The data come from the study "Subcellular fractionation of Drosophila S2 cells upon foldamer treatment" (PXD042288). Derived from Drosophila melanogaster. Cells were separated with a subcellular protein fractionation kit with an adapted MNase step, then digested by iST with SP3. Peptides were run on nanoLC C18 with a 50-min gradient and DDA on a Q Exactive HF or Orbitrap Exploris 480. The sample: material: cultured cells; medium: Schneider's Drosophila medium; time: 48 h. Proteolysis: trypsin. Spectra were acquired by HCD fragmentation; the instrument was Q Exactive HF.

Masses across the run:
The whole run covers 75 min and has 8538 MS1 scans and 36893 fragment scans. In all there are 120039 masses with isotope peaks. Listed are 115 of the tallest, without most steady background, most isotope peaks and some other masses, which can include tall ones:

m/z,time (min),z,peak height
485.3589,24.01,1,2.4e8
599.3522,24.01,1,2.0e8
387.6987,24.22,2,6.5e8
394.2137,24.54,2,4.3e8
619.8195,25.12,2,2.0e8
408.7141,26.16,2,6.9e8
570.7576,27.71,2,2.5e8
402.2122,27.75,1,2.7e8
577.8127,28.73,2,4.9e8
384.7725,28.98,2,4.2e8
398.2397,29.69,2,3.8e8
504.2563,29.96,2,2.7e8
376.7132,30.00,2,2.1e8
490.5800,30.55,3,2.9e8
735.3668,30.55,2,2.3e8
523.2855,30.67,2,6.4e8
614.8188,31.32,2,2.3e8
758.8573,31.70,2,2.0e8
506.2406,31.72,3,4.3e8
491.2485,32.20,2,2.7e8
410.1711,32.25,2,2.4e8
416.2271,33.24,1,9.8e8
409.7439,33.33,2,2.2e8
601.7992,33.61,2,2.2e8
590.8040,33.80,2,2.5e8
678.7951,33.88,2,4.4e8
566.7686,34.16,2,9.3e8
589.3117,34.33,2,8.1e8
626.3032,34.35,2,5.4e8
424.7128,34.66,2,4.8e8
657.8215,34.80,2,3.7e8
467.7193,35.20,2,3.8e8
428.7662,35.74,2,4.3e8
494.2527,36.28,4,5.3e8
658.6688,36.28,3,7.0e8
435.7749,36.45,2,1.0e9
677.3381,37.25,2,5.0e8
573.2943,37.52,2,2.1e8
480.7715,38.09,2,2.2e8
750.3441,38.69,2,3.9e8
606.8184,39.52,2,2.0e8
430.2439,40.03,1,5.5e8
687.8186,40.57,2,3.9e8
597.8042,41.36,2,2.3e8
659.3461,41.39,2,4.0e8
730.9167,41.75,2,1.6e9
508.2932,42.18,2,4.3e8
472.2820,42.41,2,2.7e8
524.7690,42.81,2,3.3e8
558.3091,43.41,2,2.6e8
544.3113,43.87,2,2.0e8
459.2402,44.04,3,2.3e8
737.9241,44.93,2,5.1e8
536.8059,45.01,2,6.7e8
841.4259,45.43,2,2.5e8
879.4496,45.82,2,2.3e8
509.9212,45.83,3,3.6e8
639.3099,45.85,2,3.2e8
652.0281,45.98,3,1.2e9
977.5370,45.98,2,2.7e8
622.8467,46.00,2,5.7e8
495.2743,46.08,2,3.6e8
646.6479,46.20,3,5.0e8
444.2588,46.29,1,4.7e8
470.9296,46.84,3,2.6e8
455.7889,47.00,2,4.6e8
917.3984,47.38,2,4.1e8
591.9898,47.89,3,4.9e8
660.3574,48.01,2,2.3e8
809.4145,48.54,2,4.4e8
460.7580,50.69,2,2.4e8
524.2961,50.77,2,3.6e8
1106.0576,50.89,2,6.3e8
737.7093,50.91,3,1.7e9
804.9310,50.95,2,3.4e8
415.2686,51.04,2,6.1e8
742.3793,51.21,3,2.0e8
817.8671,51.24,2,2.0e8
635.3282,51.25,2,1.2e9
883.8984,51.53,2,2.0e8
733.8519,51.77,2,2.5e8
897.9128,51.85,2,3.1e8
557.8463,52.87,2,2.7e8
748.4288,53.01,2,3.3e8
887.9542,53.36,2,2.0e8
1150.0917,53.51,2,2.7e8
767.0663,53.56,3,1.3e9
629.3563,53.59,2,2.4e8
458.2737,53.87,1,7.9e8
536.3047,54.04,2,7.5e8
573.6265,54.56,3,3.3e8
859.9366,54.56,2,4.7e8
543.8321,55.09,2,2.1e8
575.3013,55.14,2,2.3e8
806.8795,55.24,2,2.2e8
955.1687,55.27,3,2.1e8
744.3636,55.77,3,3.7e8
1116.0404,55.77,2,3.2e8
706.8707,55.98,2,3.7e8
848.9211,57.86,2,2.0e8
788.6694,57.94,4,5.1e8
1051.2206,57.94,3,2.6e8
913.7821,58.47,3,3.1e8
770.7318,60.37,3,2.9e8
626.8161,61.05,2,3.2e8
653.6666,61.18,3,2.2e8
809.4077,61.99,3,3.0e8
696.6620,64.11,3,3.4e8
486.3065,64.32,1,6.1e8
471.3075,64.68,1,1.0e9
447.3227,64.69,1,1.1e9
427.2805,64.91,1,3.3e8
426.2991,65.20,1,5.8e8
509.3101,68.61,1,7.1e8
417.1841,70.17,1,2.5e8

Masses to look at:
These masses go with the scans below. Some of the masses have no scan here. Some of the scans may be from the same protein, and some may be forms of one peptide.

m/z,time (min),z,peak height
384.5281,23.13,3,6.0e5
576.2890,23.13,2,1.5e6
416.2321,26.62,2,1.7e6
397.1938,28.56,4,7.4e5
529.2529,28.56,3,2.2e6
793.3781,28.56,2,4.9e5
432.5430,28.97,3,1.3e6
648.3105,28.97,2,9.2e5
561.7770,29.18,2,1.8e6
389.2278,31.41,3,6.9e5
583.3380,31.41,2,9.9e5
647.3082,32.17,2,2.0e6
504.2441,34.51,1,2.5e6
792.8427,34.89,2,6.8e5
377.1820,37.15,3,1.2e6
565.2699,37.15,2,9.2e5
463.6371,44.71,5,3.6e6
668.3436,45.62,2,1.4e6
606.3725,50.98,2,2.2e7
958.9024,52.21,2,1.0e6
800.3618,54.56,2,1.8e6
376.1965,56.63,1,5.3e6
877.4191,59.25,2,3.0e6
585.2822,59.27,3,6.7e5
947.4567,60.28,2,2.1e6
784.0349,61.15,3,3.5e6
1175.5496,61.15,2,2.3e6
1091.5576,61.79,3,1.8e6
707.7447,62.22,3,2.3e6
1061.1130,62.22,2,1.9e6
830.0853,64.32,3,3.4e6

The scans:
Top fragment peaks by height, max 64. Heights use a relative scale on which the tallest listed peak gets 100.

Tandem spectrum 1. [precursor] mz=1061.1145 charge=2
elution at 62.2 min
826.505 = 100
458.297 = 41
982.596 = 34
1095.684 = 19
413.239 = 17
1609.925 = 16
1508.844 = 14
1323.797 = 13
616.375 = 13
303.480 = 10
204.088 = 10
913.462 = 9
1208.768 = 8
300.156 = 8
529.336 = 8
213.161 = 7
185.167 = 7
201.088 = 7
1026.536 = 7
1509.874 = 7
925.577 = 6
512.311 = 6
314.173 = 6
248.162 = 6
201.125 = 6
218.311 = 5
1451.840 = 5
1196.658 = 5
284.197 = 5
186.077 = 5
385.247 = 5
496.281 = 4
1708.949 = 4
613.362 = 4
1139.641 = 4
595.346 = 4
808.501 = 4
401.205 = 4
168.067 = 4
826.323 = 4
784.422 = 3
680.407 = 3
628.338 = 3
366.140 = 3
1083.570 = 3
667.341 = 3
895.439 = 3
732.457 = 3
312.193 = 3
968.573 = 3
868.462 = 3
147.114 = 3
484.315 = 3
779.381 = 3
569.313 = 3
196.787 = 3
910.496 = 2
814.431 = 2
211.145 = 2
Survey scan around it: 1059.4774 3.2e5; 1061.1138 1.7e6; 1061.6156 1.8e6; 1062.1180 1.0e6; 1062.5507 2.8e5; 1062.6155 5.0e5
Fragment ions: 147.114 = y1 +K; 248.162 = y2 +T; 458.297 = y4 +PL; 529.336 = y5 +A; 616.375 = y6 +S; 826.505 = y8 +PL; 925.577 = y9 +V; 982.596 = y10 +G; 1095.684 = y11 +L; 1208.768 = y12 +L; 1323.797 = y13 +D; 1451.840 = y14 +Q; 1609.925 = y16 +TG; 213.161 = b2 +VL; 284.197 = b3 +A; 413.239 = b4 +E; 512.311 = b5 +V; 613.362 = b6 +T; 913.462 = b9 +GQD; 1026.536 = b10 +L; 1139.641 = b11 +L; 1196.658 = b12 +G; 808.501 = y8-H2O; 595.346 = b6-H2O; 895.439 = b9-H2O; 185.167 = a2; 385.247 = a4; 484.315 = a5; 201.088 = internal AE; 201.125 = internal VT; 211.145 = internal PL; 300.156 = internal AEV; 312.193 = internal PLT; 314.173 = internal LAE; 401.205 = internal AEVT
Proposed sequence: VLAEVTGQDLLGVPLSAPLTK - 0.99

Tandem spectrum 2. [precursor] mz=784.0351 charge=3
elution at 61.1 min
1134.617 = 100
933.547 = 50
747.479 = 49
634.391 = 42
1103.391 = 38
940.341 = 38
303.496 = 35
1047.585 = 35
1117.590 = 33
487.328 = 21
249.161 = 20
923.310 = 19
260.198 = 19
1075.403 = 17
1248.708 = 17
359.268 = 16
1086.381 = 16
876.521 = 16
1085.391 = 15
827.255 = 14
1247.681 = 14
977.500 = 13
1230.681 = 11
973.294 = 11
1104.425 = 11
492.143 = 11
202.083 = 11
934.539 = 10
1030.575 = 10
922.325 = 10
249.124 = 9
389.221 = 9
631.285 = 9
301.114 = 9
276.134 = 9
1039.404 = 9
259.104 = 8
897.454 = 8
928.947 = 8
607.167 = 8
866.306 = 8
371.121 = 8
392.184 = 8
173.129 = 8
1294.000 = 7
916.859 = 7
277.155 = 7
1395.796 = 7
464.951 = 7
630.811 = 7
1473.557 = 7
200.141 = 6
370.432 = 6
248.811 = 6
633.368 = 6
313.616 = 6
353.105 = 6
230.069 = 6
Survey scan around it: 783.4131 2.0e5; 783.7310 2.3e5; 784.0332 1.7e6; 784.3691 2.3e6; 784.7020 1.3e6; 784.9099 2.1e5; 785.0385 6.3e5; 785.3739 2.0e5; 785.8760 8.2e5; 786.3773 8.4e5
Fragment ions: 260.198 = y2 +LK; 359.268 = y3 +V; 487.328 = y4 +Q; 634.391 = y5 +F; 747.479 = y6 +L; 876.521 = y7 +E; 933.547 = y8 +G; 1047.585 = y9 +N; 1134.617 = y10 +S; 277.155 = b2 +IY; 392.184 = b3 +D; 940.341 = b8; 1103.391 = b9 +Y; 1030.575 = y9-NH3; 1117.590 = y10-NH3; 1230.681 = y11-NH3; 897.454 = y16-H2O²⁺; 922.325 = b8-H2O; 923.310 = b8-NH3; 1039.404 = b9-CH4SO; 1085.391 = b9-H2O; 1086.381 = b9-NH3; 249.161 = a2; 1075.403 = a9; 202.083 = internal SN; 259.104 = internal SNG; 276.134 = internal FQ; 301.114 = internal NGE; 389.221 = internal LFQ; 492.143 = internal DM(ox)DN
Proposed sequence: IYDM(ox)DNDGYISNGELFQVLK - 0.99

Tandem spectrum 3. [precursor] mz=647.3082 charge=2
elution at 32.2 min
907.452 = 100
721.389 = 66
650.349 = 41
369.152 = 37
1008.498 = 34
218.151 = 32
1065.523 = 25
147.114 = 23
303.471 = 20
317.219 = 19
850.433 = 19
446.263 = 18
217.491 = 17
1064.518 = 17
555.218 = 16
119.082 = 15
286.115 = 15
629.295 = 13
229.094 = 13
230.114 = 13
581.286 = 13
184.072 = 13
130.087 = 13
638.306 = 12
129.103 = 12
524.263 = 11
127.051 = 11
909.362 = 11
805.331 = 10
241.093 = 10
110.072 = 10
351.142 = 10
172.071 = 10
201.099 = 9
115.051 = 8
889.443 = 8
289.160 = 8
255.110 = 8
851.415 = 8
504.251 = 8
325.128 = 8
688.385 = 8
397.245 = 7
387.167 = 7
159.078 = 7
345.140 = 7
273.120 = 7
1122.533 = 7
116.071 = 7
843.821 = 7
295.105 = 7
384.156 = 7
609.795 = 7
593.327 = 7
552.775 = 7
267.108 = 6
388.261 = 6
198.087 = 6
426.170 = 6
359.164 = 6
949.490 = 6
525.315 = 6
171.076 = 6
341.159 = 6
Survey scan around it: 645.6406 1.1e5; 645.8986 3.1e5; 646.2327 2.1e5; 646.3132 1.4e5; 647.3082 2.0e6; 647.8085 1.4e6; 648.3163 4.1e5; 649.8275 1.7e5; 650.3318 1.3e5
Fragment ions: 147.114 = y1 +K; 218.151 = y2 +A; 317.219 = y3 +V; 446.263 = y4 +E; 593.327 = y5 +F; 650.349 = y6 +G; 721.389 = y7 +A; 850.433 = y8 +E; 907.452 = y9 +G; 1008.498 = y10 +T; 1065.523 = y11 +G; 1122.533 = y12 +G; 115.051 = b2 +GG; 172.071 = b3 +G; 229.094 = b4 +G; 286.115 = b5 +G; 387.167 = b6 +T; 129.103 = y1-H2O; 130.087 = y1-NH3; 889.443 = y9-H2O; 524.263 = y11-H2O²⁺; 552.775 = y12-H2O²⁺; 581.286 = y13-H2O²⁺; 609.795 = y14-H2O²⁺; 369.152 = b6-H2O; 426.170 = b7-H2O; 555.218 = b8-H2O; 201.099 = a4; 638.306 = prec-H2O²⁺; 159.078 = internal GT; 273.120 = internal GGGT
Proposed sequence: GGGGGTGEAGFEVAK - 0.99
Likely co-fragmented peptide: TQDFNYHQLK (2+, m/z 647.32): 230.114 = b2; 345.140 = b3; 525.315 = y4; 949.490 = y7; 1064.518 = y8

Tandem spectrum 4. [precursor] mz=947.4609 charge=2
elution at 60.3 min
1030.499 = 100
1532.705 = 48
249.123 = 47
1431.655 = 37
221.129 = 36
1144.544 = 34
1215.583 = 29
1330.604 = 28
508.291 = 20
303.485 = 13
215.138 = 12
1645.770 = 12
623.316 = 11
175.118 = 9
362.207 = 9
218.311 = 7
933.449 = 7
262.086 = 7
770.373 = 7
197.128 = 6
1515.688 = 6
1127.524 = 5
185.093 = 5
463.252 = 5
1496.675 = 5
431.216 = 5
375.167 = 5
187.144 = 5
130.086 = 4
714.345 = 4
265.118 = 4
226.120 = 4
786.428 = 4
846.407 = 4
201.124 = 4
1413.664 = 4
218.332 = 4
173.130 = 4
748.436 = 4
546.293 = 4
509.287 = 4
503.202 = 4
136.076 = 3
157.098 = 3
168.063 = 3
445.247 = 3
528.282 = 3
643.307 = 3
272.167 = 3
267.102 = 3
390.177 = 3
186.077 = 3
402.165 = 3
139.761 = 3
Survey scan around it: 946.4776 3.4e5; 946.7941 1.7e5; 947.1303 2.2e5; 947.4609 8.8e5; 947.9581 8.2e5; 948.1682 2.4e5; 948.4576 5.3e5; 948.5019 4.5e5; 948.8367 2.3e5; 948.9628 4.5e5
Fragment ions: 175.118 = y1 +R; 508.291 = y4 +SFV; 623.316 = y5 +D; 770.373 = y6 +F; 933.449 = y7 +Y; 1030.499 = y8 +P; 1144.544 = y9 +N; 1215.583 = y10 +A; 1330.604 = y11 +D; 1431.655 = y12 +T; 1532.705 = y13 +T; 1645.770 = y14 +I; 249.123 = b2 +TF; 362.207 = b3 +I; 463.252 = b4 +T; 1127.524 = y9-NH3; 1413.664 = y12-H2O; 1515.688 = y13-NH3; 445.247 = b4-H2O; 546.293 = b5-H2O; 846.407 = b8-H2O; 221.129 = a2; 187.144 = internal IT-CO; 197.128 = internal IT-H2O; 215.138 = internal IT; 375.167 = internal NPY; 402.165 = internal TDAN; 431.216 = internal ITTD; 136.076 = Imm-Y
Proposed sequence: TFITTDANPYFDSFVR - 0.90

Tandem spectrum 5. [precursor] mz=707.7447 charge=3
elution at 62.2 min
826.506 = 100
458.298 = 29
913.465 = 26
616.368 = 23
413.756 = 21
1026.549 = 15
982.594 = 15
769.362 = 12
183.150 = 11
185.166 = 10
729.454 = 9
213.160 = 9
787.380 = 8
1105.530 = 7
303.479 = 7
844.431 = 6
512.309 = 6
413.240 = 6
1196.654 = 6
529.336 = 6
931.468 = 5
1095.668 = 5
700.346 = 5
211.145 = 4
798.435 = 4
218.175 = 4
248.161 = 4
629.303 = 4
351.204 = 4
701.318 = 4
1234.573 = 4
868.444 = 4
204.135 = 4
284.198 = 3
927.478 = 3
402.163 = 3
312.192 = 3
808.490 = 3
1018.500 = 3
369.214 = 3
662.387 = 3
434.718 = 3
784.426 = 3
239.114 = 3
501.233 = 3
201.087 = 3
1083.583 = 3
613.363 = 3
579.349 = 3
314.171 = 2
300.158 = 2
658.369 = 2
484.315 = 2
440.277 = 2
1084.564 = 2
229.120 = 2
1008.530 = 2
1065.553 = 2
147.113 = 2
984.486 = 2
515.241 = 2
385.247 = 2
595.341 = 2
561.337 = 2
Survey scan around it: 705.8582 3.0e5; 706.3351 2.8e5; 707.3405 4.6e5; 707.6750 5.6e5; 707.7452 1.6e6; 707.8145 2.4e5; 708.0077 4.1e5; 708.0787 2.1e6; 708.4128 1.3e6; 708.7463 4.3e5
The same neutral mass as scan 1, in a different charge state and at about the same time. Recurring here: that scan's b12, y1, y2, y4, y5, y6, y8 and y10.
Fragment ions: 147.113 = y1 +K; 248.161 = y2 +T; 458.298 = y4 +PL; 529.336 = y5 +A; 616.368 = y6 +S; 729.454 = y7 +L; 826.506 = y8 +P; 413.756 = y8²⁺; 982.594 = y10 +GV; 213.160 = b2 +VL; 284.198 = b3 +A; 413.240 = b4 +E; 512.309 = b5 +V; 613.363 = b6 +T; 798.435 = b8 +GQ; 913.465 = b9 +D; 1026.549 = b10 +L; 1196.654 = b12 +LG; 808.490 = y8-H2O; 595.341 = b6-H2O; 1008.530 = b10-H2O; 185.166 = a2; 385.247 = a4; 484.315 = a5; 183.150 = internal PL-CO; 201.087 = internal AE; 211.145 = internal PL; 229.120 = internal EV; 300.158 = internal AEV; 312.192 = internal PLT; 314.171 = internal LAE; 369.214 = internal PLSA; 402.163 = internal TGQD; 579.349 = internal PLSAPL
Proposed sequence: VLAEVTGQDLLGVPLSAPLTK - 0.99

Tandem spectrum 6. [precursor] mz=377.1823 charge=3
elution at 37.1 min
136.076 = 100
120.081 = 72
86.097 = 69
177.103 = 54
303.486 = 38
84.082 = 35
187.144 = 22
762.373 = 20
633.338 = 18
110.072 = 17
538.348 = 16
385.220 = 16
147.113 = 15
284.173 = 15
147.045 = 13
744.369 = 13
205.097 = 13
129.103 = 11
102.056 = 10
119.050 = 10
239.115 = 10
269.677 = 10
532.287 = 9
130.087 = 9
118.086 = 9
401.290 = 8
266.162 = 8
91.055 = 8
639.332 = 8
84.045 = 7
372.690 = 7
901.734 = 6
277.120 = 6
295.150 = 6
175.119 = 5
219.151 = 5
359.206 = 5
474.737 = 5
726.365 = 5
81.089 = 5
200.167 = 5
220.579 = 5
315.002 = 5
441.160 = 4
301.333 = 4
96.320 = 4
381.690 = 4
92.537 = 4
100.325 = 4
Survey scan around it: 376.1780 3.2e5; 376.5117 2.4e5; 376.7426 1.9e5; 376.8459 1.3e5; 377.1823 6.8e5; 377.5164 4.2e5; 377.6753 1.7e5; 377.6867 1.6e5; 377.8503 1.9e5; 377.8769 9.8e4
Fragment ions: 147.113 = y1 +K; 284.173 = y2 +H; 385.220 = y3 +T; 532.287 = y4 +F; 633.338 = y5 +T; 762.373 = y6 +E; 381.690 = y6²⁺; 129.103 = y1-H2O; 130.087 = y1-NH3; 266.162 = y2-H2O; 744.369 = y6-H2O; 372.690 = y6-H2O²⁺; 474.737 = y8-H2O²⁺; 177.103 = internal GF-CO; 205.097 = internal GF; 239.115 = internal TH; 277.120 = internal FE; 84.045 = Imm-E-H2O; 84.082 = Imm-K-NH3; 102.056 = Imm-E; 110.072 = Imm-H; 120.081 = Imm-F; 136.076 = Imm-Y
Proposed sequence: YGFETFTHK - 0.99

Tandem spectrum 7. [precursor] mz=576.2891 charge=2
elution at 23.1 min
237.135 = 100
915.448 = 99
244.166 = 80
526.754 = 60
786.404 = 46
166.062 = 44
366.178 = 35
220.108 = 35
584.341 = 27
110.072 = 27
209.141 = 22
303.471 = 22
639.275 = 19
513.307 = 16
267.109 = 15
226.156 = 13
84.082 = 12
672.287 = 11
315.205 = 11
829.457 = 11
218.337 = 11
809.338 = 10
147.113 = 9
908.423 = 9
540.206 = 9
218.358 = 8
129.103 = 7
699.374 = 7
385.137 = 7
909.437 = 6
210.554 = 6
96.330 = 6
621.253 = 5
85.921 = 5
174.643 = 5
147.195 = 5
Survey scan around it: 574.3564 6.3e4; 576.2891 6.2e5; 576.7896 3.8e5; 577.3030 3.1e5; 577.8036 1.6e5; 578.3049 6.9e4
Fragment ions: 147.113 = y1 +K; 244.166 = y2 +P; 315.205 = y3 +A; 513.307 = y5 +PT; 584.341 = y6 +A; 699.374 = y7 +D; 786.404 = y8 +S; 915.448 = y9 +E; 526.754 = y10²⁺ +H; 237.135 = b2 +VH; 366.178 = b3 +E; 639.275 = b6 +SDA; 908.423 = b9 +PTA; 129.103 = y1-H2O; 226.156 = y2-H2O; 209.141 = a2; 267.109 = internal HE; 84.082 = Imm-K-NH3; 110.072 = Imm-H
Proposed sequence: VHESDAPTAPK - 0.99

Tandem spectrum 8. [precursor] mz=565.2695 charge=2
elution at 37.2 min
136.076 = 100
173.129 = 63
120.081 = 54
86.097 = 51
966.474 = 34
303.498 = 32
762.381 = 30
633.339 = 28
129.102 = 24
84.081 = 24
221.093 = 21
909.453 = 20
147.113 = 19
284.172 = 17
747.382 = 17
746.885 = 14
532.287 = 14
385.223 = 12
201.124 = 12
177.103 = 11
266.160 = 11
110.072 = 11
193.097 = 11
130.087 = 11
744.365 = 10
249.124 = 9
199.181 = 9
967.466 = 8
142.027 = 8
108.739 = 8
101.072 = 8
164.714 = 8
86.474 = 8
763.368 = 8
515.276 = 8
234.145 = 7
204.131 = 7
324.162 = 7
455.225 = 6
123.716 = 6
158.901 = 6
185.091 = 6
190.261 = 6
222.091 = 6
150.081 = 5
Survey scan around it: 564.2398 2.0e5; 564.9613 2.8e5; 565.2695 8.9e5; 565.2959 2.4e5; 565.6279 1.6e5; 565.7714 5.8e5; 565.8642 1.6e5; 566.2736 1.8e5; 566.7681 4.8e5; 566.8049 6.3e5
The same neutral mass as scan 6, at another charge and at about the same time. Recurring here: that scan's y1, y2, y3, y4, y5 and y6.
Fragment ions: 147.113 = y1 +K; 284.172 = y2 +H; 385.223 = y3 +T; 532.287 = y4 +F; 633.339 = y5 +T; 762.381 = y6 +E; 909.453 = y7 +F; 455.225 = y7²⁺; 966.474 = y8 +G; 221.093 = b2 +YG; 129.102 = y1-H2O; 130.087 = y1-NH3; 266.160 = y2-H2O; 744.365 = y6-H2O; 193.097 = a2; 249.124 = internal TF; 84.081 = Imm-K-NH3; 110.072 = Imm-H; 120.081 = Imm-F; 136.076 = Imm-Y
Proposed sequence: YGFETFTHK - 0.99

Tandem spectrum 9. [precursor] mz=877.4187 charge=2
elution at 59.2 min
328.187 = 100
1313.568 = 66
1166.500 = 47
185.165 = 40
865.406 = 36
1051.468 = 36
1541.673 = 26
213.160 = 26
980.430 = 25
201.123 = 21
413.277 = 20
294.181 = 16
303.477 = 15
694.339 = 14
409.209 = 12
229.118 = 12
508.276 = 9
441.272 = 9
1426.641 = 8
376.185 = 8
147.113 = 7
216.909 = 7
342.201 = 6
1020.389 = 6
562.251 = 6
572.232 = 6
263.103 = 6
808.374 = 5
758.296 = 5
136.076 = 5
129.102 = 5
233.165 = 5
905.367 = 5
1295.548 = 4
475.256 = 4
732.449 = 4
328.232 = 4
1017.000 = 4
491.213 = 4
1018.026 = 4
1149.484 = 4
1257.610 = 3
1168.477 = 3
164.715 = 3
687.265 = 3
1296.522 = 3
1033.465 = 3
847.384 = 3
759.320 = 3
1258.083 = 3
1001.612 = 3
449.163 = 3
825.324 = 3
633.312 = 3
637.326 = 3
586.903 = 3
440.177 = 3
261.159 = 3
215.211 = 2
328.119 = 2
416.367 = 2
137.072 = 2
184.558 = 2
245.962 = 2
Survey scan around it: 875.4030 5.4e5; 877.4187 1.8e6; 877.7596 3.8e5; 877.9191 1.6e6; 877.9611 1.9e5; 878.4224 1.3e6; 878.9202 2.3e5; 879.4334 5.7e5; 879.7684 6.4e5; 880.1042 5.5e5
Fragment ions: 147.113 = y1 +K; 294.181 = y2 +F; 409.209 = y3 +D; 508.276 = y4 +V; 637.326 = y5 +E; 694.339 = y6 +G; 808.374 = y7 +N; 865.406 = y8 +G; 980.430 = y9 +D; 1051.468 = y10 +A; 1166.500 = y11 +D; 1313.568 = y12 +F; 1426.641 = y13 +I; 1541.673 = y14 +D; 213.160 = b2 +VI; 328.187 = b3 +D; 441.272 = b4 +I; 129.102 = y1-H2O; 847.384 = y8-H2O; 1033.465 = y10-H2O; 1149.484 = y11-NH3; 1295.548 = y12-H2O; 1296.522 = y12-NH3; 185.165 = a2; 413.277 = a4; 201.123 = internal ID-CO; 229.118 = internal ID; 233.165 = internal IF-CO; 261.159 = internal IF; 263.103 = internal FD; 342.201 = internal IDI; 376.185 = internal DIF; 449.163 = internal FDAD; 491.213 = internal DIFD
Proposed sequence: VIDIFDADGNGEVDFK - 0.99

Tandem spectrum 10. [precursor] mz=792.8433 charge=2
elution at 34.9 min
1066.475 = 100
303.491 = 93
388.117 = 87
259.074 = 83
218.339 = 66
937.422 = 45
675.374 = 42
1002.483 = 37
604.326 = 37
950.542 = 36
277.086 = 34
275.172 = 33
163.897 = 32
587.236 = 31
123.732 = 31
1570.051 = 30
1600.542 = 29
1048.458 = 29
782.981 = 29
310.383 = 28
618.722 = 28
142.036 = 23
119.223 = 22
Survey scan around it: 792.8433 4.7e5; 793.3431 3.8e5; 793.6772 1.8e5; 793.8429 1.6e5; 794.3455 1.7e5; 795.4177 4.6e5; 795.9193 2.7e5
Fragment ions: 275.172 = y2 +QK; 604.326 = y5 +TLD; 675.374 = y6 +A; 937.422 = y8 +M(ox)D; 1066.475 = y9 +E; 277.086 = b2 +EM(ox); 1002.483 = y9-CH4SO; 1048.458 = y9-H2O; 259.074 = b2-H2O; 388.117 = b3-H2O
Proposed sequence: EM(ox)EIEM(ox)DATLDQK - 0.99

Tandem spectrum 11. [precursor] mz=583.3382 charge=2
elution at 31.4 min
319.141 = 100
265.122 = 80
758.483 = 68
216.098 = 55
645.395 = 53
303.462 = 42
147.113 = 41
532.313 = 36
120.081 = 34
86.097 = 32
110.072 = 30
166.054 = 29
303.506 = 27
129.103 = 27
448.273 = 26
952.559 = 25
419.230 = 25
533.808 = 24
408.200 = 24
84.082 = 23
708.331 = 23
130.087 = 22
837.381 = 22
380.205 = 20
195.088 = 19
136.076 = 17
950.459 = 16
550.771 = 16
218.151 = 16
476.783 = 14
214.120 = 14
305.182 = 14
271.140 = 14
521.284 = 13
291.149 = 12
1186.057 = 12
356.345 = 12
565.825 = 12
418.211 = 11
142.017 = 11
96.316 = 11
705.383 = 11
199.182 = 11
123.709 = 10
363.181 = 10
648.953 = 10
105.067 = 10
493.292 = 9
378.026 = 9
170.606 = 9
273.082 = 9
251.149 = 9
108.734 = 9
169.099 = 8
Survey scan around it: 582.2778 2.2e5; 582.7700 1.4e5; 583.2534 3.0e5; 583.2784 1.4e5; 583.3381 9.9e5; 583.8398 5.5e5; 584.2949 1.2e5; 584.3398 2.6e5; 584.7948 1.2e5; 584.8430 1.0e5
Fragment ions: 147.113 = y1 +K; 218.151 = y2 +A; 305.182 = y3 +S; 419.230 = y4 +N; 532.313 = y5 +L; 645.395 = y6 +L; 758.483 = y7 +L; 448.273 = y8²⁺ +H; 952.559 = y9 +G; 476.783 = y9²⁺; 533.808 = y10²⁺ +N; 214.120 = b2 +VN; 271.140 = b3 +G; 408.200 = b4 +H; 521.284 = b5 +L; 129.103 = y1-H2O; 130.087 = y1-NH3; 380.205 = a4; 493.292 = a5; 84.082 = Imm-K-NH3; 86.097 = Imm-L/I; 110.072 = Imm-H
Proposed sequence: VNGHLLLNSAK - 0.99

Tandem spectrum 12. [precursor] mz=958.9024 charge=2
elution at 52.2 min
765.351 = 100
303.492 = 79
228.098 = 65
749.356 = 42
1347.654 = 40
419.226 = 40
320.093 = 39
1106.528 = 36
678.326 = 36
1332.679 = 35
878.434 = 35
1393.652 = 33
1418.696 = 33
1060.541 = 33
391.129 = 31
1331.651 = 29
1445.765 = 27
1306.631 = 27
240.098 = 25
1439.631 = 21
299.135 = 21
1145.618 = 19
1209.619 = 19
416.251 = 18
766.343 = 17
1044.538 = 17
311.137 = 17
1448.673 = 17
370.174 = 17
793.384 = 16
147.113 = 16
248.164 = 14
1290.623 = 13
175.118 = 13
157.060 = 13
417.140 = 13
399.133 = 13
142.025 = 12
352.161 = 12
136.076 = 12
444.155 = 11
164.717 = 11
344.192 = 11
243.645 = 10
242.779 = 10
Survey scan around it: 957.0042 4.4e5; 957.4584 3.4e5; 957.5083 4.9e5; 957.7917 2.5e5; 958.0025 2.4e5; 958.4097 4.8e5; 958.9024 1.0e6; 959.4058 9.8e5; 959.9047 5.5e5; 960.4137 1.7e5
Fragment ions: -
Proposed sequence: no confident match

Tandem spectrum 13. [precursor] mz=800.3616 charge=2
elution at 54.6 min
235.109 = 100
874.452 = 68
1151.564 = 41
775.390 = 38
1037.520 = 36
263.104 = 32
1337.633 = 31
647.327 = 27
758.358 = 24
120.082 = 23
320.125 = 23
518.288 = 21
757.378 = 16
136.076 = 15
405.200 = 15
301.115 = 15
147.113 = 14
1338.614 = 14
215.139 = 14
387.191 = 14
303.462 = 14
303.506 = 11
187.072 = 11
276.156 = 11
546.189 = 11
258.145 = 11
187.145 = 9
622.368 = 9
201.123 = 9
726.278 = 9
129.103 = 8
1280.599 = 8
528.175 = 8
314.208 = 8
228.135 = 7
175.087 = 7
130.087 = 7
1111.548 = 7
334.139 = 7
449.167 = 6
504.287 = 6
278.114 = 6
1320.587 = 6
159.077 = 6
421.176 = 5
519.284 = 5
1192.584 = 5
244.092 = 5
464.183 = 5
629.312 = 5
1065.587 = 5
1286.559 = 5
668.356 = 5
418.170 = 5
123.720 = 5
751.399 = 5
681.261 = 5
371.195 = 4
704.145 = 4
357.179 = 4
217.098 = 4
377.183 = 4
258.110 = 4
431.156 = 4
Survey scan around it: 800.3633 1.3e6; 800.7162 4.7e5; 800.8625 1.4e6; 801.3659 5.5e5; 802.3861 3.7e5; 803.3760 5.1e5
Fragment ions: 147.113 = y1 +K; 276.156 = y2 +E; 405.200 = y3 +E; 518.288 = y4 +L; 647.327 = y5 +E; 775.390 = y6 +Q; 874.452 = y7 +V; 1037.520 = y8 +Y; 1151.564 = y9 +N; 1280.599 = y10 +E; 1337.633 = y11 +G; 263.104 = b2 +DF; 320.125 = b3 +G; 449.167 = b4 +E; 726.278 = b6 +NY; 129.103 = y1-H2O; 130.087 = y1-NH3; 258.145 = y2-H2O; 387.191 = y3-H2O; 629.312 = y5-H2O; 757.378 = y6-H2O; 758.358 = y6-NH3; 1320.587 = y11-NH3; 431.156 = b4-H2O; 546.189 = b5-NH3; 235.109 = a2; 421.176 = a4; 159.077 = internal GE-CO; 187.072 = internal GE; 228.135 = internal VQ; 244.092 = internal EN; 258.110 = internal QE; 278.114 = internal NY; 301.115 = internal GEN; 334.139 = internal FGE; 357.179 = internal VQE; 371.195 = internal QEL; 377.183 = internal NYV; 464.183 = internal GENY; 120.082 = Imm-F; 136.076 = Imm-Y
Proposed sequence: DFGENYVQELEEK - 0.99

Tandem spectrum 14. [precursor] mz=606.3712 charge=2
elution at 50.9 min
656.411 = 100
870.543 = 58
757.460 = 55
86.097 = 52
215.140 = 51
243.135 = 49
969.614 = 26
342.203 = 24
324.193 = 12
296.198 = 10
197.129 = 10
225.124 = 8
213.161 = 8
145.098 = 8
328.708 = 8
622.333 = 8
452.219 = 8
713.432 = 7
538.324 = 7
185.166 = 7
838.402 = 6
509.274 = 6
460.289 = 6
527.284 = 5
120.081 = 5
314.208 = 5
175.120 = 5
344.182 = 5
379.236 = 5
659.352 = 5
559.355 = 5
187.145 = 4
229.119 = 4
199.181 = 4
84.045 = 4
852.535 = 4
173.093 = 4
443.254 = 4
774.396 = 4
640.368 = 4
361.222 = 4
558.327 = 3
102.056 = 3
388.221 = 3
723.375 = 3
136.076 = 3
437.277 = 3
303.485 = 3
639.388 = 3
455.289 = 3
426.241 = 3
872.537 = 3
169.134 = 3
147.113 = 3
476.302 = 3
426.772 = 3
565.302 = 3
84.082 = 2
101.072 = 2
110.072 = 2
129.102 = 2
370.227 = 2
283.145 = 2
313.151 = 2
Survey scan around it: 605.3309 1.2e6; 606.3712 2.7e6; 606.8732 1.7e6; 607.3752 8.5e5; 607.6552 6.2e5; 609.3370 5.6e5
Fragment ions: 175.120 = y1 +R; 361.222 = y3 +VS; 460.289 = y4 +V; 559.355 = y5 +V; 656.411 = y6 +P; 328.708 = y6²⁺; 757.460 = y7 +T; 379.236 = y7²⁺; 870.543 = y8 +L; 969.614 = y9 +V; 243.135 = b2 +EL; 342.203 = b3 +V; 455.289 = b4 +L; 639.388 = y6-NH3; 370.227 = y7-H2O²⁺; 852.535 = y8-H2O; 426.772 = y8-H2O²⁺; 476.302 = y9-H2O²⁺; 225.124 = b2-H2O; 324.193 = b3-H2O; 437.277 = b4-H2O; 538.324 = b5-H2O; 102.056 = a1; 215.140 = a2; 314.208 = a3; 169.134 = internal PV-CO; 185.166 = internal LV-CO; 197.129 = internal PV; 213.161 = internal LV; 296.198 = internal PVV; 84.045 = Imm-E-H2O; 86.097 = Imm-L/I
Proposed sequence: ELVLTPVVVSR - 0.99

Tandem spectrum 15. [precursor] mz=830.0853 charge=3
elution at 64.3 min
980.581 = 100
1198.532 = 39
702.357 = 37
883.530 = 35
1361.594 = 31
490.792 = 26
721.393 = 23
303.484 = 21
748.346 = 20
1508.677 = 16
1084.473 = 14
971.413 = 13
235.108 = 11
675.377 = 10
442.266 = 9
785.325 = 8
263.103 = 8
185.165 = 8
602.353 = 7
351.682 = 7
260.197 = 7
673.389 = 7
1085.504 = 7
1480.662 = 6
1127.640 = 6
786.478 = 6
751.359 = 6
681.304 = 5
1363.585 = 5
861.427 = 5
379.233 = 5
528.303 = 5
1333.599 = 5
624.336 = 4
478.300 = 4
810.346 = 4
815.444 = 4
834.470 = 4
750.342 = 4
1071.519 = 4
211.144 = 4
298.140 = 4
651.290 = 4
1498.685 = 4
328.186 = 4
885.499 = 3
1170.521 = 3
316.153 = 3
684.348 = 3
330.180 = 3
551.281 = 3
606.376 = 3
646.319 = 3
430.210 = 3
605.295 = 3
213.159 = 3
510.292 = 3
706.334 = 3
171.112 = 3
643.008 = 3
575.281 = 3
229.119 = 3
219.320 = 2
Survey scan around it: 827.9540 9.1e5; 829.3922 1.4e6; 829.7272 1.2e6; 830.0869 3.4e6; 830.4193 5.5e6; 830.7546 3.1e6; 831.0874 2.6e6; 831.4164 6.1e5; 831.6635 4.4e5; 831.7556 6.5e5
Fragment ions: 260.197 = y2 +LK; 602.353 = y5 +VQD; 673.389 = y6 +A; 786.478 = y7 +L; 883.530 = y8 +P; 442.266 = y8²⁺; 980.581 = y9 +P; 490.792 = y9²⁺; 1127.640 = y10 +F; 263.103 = b2 +DF; 785.325 = b7; 971.413 = b8 +W; 1198.532 = b10 +LN; 1361.594 = b11 +Y; 681.304 = b11²⁺; 1508.677 = b12 +F; 235.108 = a2; 1333.599 = a11; 1480.662 = a12; 171.112 = internal AV; 211.144 = internal PL; 229.119 = internal DL; 379.233 = internal PPLA; 624.336 = internal PLAVQD
Proposed sequence: DFANAEHWLNYFPPLAVQDLK - 0.99

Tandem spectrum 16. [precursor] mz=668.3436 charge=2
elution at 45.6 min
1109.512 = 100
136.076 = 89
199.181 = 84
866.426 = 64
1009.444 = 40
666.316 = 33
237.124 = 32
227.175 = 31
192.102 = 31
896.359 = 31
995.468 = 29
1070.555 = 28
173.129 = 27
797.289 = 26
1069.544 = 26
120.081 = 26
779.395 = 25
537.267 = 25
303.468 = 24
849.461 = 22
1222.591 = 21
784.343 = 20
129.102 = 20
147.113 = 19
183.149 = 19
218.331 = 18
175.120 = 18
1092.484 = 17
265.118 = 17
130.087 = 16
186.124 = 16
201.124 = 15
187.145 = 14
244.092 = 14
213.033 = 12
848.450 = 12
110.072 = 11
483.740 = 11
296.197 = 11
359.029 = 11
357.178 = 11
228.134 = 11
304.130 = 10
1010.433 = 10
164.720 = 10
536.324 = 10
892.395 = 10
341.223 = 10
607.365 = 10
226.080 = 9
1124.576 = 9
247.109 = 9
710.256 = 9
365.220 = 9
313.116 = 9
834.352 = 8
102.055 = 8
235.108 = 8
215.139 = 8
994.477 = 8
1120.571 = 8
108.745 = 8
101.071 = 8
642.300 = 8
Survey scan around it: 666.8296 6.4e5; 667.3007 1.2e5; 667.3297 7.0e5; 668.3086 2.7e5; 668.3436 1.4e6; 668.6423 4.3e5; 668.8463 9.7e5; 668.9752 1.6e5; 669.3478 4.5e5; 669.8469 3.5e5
Fragment ions: 147.113 = y1 +K; 537.267 = y4 +NFE; 666.316 = y5 +E; 779.395 = y6 +I; 866.426 = y7 +S; 995.468 = y8 +E; 1109.512 = y9 +N; 1222.591 = y10 +L; 227.175 = b2 +IL; 341.223 = b3 +N; 129.102 = y1-H2O; 130.087 = y1-NH3; 1092.484 = y9-NH3; 199.181 = a2; 357.178 = internal LNE; 102.055 = Imm-E; 120.081 = Imm-F
Proposed sequence: ILNESIENFEK - 0.99

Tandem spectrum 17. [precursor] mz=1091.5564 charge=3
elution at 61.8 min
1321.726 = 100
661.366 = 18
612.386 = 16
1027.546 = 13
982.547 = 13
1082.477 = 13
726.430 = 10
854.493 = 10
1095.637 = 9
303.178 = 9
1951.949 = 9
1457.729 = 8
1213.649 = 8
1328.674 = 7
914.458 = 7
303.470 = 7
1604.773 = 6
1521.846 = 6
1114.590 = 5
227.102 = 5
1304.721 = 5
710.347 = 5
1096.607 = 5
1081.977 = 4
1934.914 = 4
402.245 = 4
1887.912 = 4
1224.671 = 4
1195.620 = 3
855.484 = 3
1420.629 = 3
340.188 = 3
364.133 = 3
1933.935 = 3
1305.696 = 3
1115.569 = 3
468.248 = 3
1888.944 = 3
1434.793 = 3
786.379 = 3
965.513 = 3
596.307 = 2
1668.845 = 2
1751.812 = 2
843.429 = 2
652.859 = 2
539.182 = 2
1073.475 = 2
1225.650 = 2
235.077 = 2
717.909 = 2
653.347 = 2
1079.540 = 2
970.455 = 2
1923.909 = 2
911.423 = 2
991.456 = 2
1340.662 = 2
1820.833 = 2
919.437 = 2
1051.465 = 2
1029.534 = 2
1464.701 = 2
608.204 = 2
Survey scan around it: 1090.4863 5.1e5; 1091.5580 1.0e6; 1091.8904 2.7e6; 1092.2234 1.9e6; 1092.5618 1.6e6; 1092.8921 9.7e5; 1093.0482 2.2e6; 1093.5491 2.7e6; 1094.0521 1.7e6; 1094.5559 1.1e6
Fragment ions: 303.178 = y2 +QR; 402.245 = y3 +V; 612.386 = y5 +PL; 726.430 = y6 +N; 854.493 = y7 +Q; 982.547 = y8 +Q; 1095.637 = y9 +L; 1224.671 = y10 +E; 1321.726 = y11 +P; 661.366 = y11²⁺; 1434.793 = y12 +L; 717.909 = y12²⁺; 1521.846 = y13 +S; 1668.845 = y14 +M(ox); 843.429 = b8; 914.458 = b9 +A; 1027.546 = b10 +L; 1114.590 = b11 +S; 1213.649 = b12 +V; 1328.674 = b13 +D; 1457.729 = b14 +E; 1604.773 = b15 +F; 1751.812 = b16 +M(ox); 1951.949 = b18 +SL; 965.513 = y8-NH3; 1304.721 = y11-NH3; 652.859 = y11-NH3²⁺; 340.188 = b3-NH3; 1195.620 = b12-H2O; 1820.833 = b17-H2O; 911.423 = b17-NH3²⁺; 1933.935 = b18-H2O; 1934.914 = b18-NH3; 227.102 = internal PE; 235.077 = internal M(ox)S; 468.248 = internal PELQ; 539.182 = internal DEFM(ox); 596.307 = internal PELQQ; 710.347 = internal PELQQN
Proposed sequence: KLDLDNSGALSVDEFM(ox)SLPELQQNPLVQR - 0.99

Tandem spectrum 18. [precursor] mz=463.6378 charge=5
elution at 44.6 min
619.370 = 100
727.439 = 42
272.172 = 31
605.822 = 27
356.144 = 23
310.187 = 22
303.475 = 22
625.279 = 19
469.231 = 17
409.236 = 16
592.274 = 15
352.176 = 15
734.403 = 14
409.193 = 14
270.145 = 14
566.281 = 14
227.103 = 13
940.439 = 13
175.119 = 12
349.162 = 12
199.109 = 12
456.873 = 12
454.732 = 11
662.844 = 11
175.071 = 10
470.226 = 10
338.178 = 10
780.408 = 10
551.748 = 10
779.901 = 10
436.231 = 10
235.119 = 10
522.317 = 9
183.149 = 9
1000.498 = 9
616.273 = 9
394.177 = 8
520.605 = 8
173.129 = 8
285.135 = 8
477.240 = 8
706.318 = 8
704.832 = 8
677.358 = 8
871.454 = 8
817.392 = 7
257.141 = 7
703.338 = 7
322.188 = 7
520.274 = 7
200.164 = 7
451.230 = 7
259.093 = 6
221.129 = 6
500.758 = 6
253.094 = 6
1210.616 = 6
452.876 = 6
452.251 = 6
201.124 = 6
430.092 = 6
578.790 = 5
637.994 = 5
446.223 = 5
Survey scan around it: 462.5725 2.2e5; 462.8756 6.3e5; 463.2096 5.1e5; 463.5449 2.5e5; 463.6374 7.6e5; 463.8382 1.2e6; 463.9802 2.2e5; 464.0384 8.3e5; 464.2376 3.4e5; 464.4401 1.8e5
Fragment ions: -
Proposed sequence: no reliable match

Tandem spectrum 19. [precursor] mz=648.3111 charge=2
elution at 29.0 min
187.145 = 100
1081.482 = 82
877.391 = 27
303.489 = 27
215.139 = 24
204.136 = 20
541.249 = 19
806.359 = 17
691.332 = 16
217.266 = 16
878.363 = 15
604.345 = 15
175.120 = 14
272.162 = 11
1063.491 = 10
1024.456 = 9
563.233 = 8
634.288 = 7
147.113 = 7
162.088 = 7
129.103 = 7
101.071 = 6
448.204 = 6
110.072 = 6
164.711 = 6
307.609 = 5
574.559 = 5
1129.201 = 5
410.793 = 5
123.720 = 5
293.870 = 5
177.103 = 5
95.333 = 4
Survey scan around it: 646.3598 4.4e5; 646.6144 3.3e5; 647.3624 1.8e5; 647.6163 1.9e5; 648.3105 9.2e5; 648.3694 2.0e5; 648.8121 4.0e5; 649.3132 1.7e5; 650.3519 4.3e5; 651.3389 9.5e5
Fragment ions: 147.113 = y1 +K; 204.136 = y2 +G; 448.204 = y4 +ED; 563.233 = y5 +D; 691.332 = y6 +K; 806.359 = y7 +D; 877.391 = y8 +A; 1024.456 = y9 +F; 1081.482 = y10 +G; 541.249 = y10²⁺; 215.139 = b2 +TI; 272.162 = b3 +G; 129.103 = y1-H2O; 187.145 = a2
Proposed sequence: TIGFADKDEDGK - 0.99

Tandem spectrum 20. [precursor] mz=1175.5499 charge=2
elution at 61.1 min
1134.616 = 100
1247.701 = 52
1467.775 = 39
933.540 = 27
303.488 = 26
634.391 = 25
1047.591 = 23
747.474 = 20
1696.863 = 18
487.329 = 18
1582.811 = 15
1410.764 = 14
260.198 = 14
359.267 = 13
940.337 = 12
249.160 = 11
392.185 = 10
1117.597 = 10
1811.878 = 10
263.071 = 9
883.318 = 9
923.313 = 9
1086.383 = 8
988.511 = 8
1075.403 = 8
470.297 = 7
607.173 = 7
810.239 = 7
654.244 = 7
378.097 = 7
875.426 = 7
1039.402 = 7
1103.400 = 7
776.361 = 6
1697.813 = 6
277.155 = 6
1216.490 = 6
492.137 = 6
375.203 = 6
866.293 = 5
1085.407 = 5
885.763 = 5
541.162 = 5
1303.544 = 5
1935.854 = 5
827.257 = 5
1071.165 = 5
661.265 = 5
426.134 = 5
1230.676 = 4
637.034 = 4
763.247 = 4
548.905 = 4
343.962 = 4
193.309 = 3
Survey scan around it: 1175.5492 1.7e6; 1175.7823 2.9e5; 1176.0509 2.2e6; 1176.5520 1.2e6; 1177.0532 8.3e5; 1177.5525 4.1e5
The same neutral mass as scan 2, in a different charge state and at about the same time. Shared peaks include that scan's y2, y3, y4, y5, y6, y8, y9 and y10.
Fragment ions: 260.198 = y2 +LK; 359.267 = y3 +V; 487.329 = y4 +Q; 634.391 = y5 +F; 747.474 = y6 +L; 933.540 = y8 +GE; 1047.591 = y9 +N; 1134.616 = y10 +S; 1247.701 = y11 +I; 1410.764 = y12 +Y; 1467.775 = y13 +G; 1582.811 = y14 +D; 1696.863 = y15 +N; 1811.878 = y16 +D; 277.155 = b2 +IY; 392.185 = b3 +D; 654.244 = b5 +M(ox)D; 883.318 = b7 +ND; 940.337 = b8 +G; 1103.400 = b9 +Y; 1216.490 = b10 +I; 470.297 = y4-NH3; 1117.597 = y10-NH3; 1230.676 = y11-NH3; 866.293 = b7-NH3; 923.313 = b8-NH3; 1039.402 = b9-CH4SO; 1085.407 = b9-H2O; 1086.383 = b9-NH3; 249.160 = a2; 1075.403 = a9; 263.071 = internal DM(ox); 375.203 = internal FQV; 378.097 = internal DM(ox)D; 426.134 = internal YDM(ox); 492.137 = internal DM(ox)DN; 541.162 = internal YDM(ox)D
Proposed sequence: IYDM(ox)DNDGYISNGELFQVLK - 0.99

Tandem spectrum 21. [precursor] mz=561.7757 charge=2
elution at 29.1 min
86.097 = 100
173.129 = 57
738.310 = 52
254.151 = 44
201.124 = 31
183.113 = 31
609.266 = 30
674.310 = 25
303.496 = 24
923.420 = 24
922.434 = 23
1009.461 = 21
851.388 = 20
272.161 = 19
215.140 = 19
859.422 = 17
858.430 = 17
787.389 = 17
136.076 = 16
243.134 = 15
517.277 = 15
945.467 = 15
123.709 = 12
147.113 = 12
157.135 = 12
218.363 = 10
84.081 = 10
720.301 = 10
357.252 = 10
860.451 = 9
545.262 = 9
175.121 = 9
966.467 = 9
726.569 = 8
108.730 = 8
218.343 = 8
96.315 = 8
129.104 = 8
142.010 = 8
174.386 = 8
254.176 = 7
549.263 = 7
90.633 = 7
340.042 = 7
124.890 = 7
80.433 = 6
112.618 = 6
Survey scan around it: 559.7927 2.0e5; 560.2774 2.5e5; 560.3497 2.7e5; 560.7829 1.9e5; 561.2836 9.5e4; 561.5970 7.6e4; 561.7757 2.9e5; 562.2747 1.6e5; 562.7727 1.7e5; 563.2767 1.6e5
Fragment ions: 175.121 = y1 +R; 609.266 = y5; 738.310 = y6 +E; 851.388 = y7 +I; 922.434 = y8 +A; 1009.461 = y9 +S; 201.124 = b2 +IS; 272.161 = b3 +A; 674.310 = y6-CH4SO; 720.301 = y6-H2O; 858.430 = y8-CH4SO; 945.467 = y9-CH4SO; 183.113 = b2-H2O; 254.151 = b3-H2O; 173.129 = a2; 215.140 = internal IE-CO; 243.134 = internal IE; 86.097 = Imm-L/I
Proposed sequence: ISAIESEM(ox)AR - 0.99

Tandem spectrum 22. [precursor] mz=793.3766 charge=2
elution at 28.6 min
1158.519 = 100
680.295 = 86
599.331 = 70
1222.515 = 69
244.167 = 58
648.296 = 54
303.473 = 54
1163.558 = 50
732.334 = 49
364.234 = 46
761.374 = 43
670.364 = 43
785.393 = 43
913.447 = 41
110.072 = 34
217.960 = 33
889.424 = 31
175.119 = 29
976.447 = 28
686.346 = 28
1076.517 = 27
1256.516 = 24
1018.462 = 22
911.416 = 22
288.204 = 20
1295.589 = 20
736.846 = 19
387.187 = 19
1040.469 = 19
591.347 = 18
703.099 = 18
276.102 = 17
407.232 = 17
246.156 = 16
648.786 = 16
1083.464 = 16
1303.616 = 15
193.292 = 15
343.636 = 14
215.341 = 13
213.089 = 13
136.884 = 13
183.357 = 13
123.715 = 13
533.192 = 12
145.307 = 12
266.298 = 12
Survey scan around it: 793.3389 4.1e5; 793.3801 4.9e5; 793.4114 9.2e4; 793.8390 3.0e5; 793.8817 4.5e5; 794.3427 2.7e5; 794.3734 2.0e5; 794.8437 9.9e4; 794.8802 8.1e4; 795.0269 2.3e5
Fragment ions: 175.119 = y1 +R; 246.156 = y2 +A; 889.424 = y7; 1018.462 = y8 +E; 1222.515 = y10 +GM(ox); 680.295 = y11²⁺ +H; 364.234 = b3 +ILH; 1158.519 = y10-CH4SO; 648.296 = y11-CH4SO²⁺; 761.374 = prec-CH4SO²⁺; 110.072 = Imm-H
Proposed sequence: ILHGM(ox)ETFHEEAR - 0.99

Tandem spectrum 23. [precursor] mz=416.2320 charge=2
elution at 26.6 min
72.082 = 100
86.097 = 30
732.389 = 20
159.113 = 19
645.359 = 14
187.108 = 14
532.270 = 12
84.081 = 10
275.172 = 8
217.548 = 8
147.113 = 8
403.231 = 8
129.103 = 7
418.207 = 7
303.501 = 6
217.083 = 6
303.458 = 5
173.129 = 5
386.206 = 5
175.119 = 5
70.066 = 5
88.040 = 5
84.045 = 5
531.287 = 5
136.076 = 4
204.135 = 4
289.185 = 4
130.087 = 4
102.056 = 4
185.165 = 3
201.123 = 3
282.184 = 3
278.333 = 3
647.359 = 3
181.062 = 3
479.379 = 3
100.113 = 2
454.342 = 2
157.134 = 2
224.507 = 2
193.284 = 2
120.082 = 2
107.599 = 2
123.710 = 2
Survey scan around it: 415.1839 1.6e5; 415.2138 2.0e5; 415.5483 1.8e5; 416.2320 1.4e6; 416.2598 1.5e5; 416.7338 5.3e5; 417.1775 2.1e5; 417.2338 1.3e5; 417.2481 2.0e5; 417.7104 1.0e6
Fragment ions: 147.113 = y1 +K; 204.135 = y2 +G; 275.172 = y3 +A; 403.231 = y4 +Q; 532.270 = y5 +E; 645.359 = y6 +L; 732.389 = y7 +S; 187.108 = b2 +VS; 129.103 = y1-H2O; 130.087 = y1-NH3; 386.206 = y4-NH3; 282.184 = b3-H2O; 159.113 = a2; 173.129 = internal SL-CO; 201.123 = internal SL; 72.082 = Imm-V; 84.045 = Imm-E-H2O; 84.081 = Imm-K-NH3; 86.097 = Imm-L/I; 102.056 = Imm-E
Proposed sequence: VSLEQAGK - 0.99

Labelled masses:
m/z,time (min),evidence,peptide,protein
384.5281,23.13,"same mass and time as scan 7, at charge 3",VHESDAPTAPK,LeuRS
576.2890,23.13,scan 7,VHESDAPTAPK,LeuRS
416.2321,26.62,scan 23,VSLEQAGK,LeuRS
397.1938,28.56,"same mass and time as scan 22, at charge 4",ILHGM(ox)ETFHEEAR,LeuRS
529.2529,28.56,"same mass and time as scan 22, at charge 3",ILHGM(ox)ETFHEEAR,LeuRS
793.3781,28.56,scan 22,ILHGM(ox)ETFHEEAR,LeuRS
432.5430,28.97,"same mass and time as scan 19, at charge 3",TIGFADKDEDGK,CanB2
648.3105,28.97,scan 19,TIGFADKDEDGK,CanB2
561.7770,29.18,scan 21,ISAIESEM(ox)AR,128up
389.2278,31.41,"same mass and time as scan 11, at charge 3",VNGHLLLNSAK,LeuRS
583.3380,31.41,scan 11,VNGHLLLNSAK,LeuRS
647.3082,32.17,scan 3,GGGGGTGEAGFEVAK,128up
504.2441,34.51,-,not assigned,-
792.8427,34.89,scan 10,EM(ox)EIEM(ox)DATLDQK,nudE
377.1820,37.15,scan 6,YGFETFTHK,Aldh-III
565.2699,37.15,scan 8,YGFETFTHK,Aldh-III
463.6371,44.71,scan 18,not assigned,-
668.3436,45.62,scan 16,ILNESIENFEK,nudE
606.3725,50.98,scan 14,ELVLTPVVVSR,Arpc4
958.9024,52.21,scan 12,not assigned,-
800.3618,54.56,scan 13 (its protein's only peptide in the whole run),DFGENYVQELEEK,Pyridoxal phosphate homeostasis protein (Q9VA97) (rests on one peptide)
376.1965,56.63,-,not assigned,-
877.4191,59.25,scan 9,VIDIFDADGNGEVDFK,CanB2 (or a close relative)
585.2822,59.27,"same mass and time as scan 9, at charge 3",VIDIFDADGNGEVDFK,CanB2 (or a close relative)
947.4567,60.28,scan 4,TFITTDANPYFDSFVR,LeuRS
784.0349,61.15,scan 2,IYDM(ox)DNDGYISNGELFQVLK,CanB2 (or a close relative)
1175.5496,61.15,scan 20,IYDM(ox)DNDGYISNGELFQVLK,CanB2 (or a close relative)
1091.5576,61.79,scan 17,KLDLDNSGALSVDEFM(ox)SLPELQQNPLVQR,CanB2
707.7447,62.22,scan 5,VLAEVTGQDLLGVPLSAPLTK,LeuRS
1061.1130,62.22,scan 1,VLAEVTGQDLLGVPLSAPLTK,LeuRS
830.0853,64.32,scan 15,DFANAEHWLNYFPPLAVQDLK,LeuRS

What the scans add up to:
- Scans 1, 4, 5, 7, 11, 15, 22 and 23: 7 peptides of leucine--tRNA ligase (LeuRS, Q8MRF8). These scans cover residues 31-41, 174-194, 205-220, 348-368, 546-558, 707-717 and 1162-1169 of its 1182 residues.
- Scans 2, 9, 17, 19 and 20: 4 peptides of Calcineurin subunit B type 2 (CanB2, Q24214). These scans cover residues 29-73, 98-117 and 136-147 of its 170 residues. 2 of the peptides could also come from a close relative.
- Scans 3 and 21: 2 peptides of Guanylate binding protein 128up (128up, P32234). These scans cover residues 8-17 and 47-61 of its 368 residues.
- Scans 10 and 16: 2 peptides of Nuclear distribution protein nudE homolog (nudE, Q9VT70). These scans cover residues 44-56 and 125-135 of its 317 residues.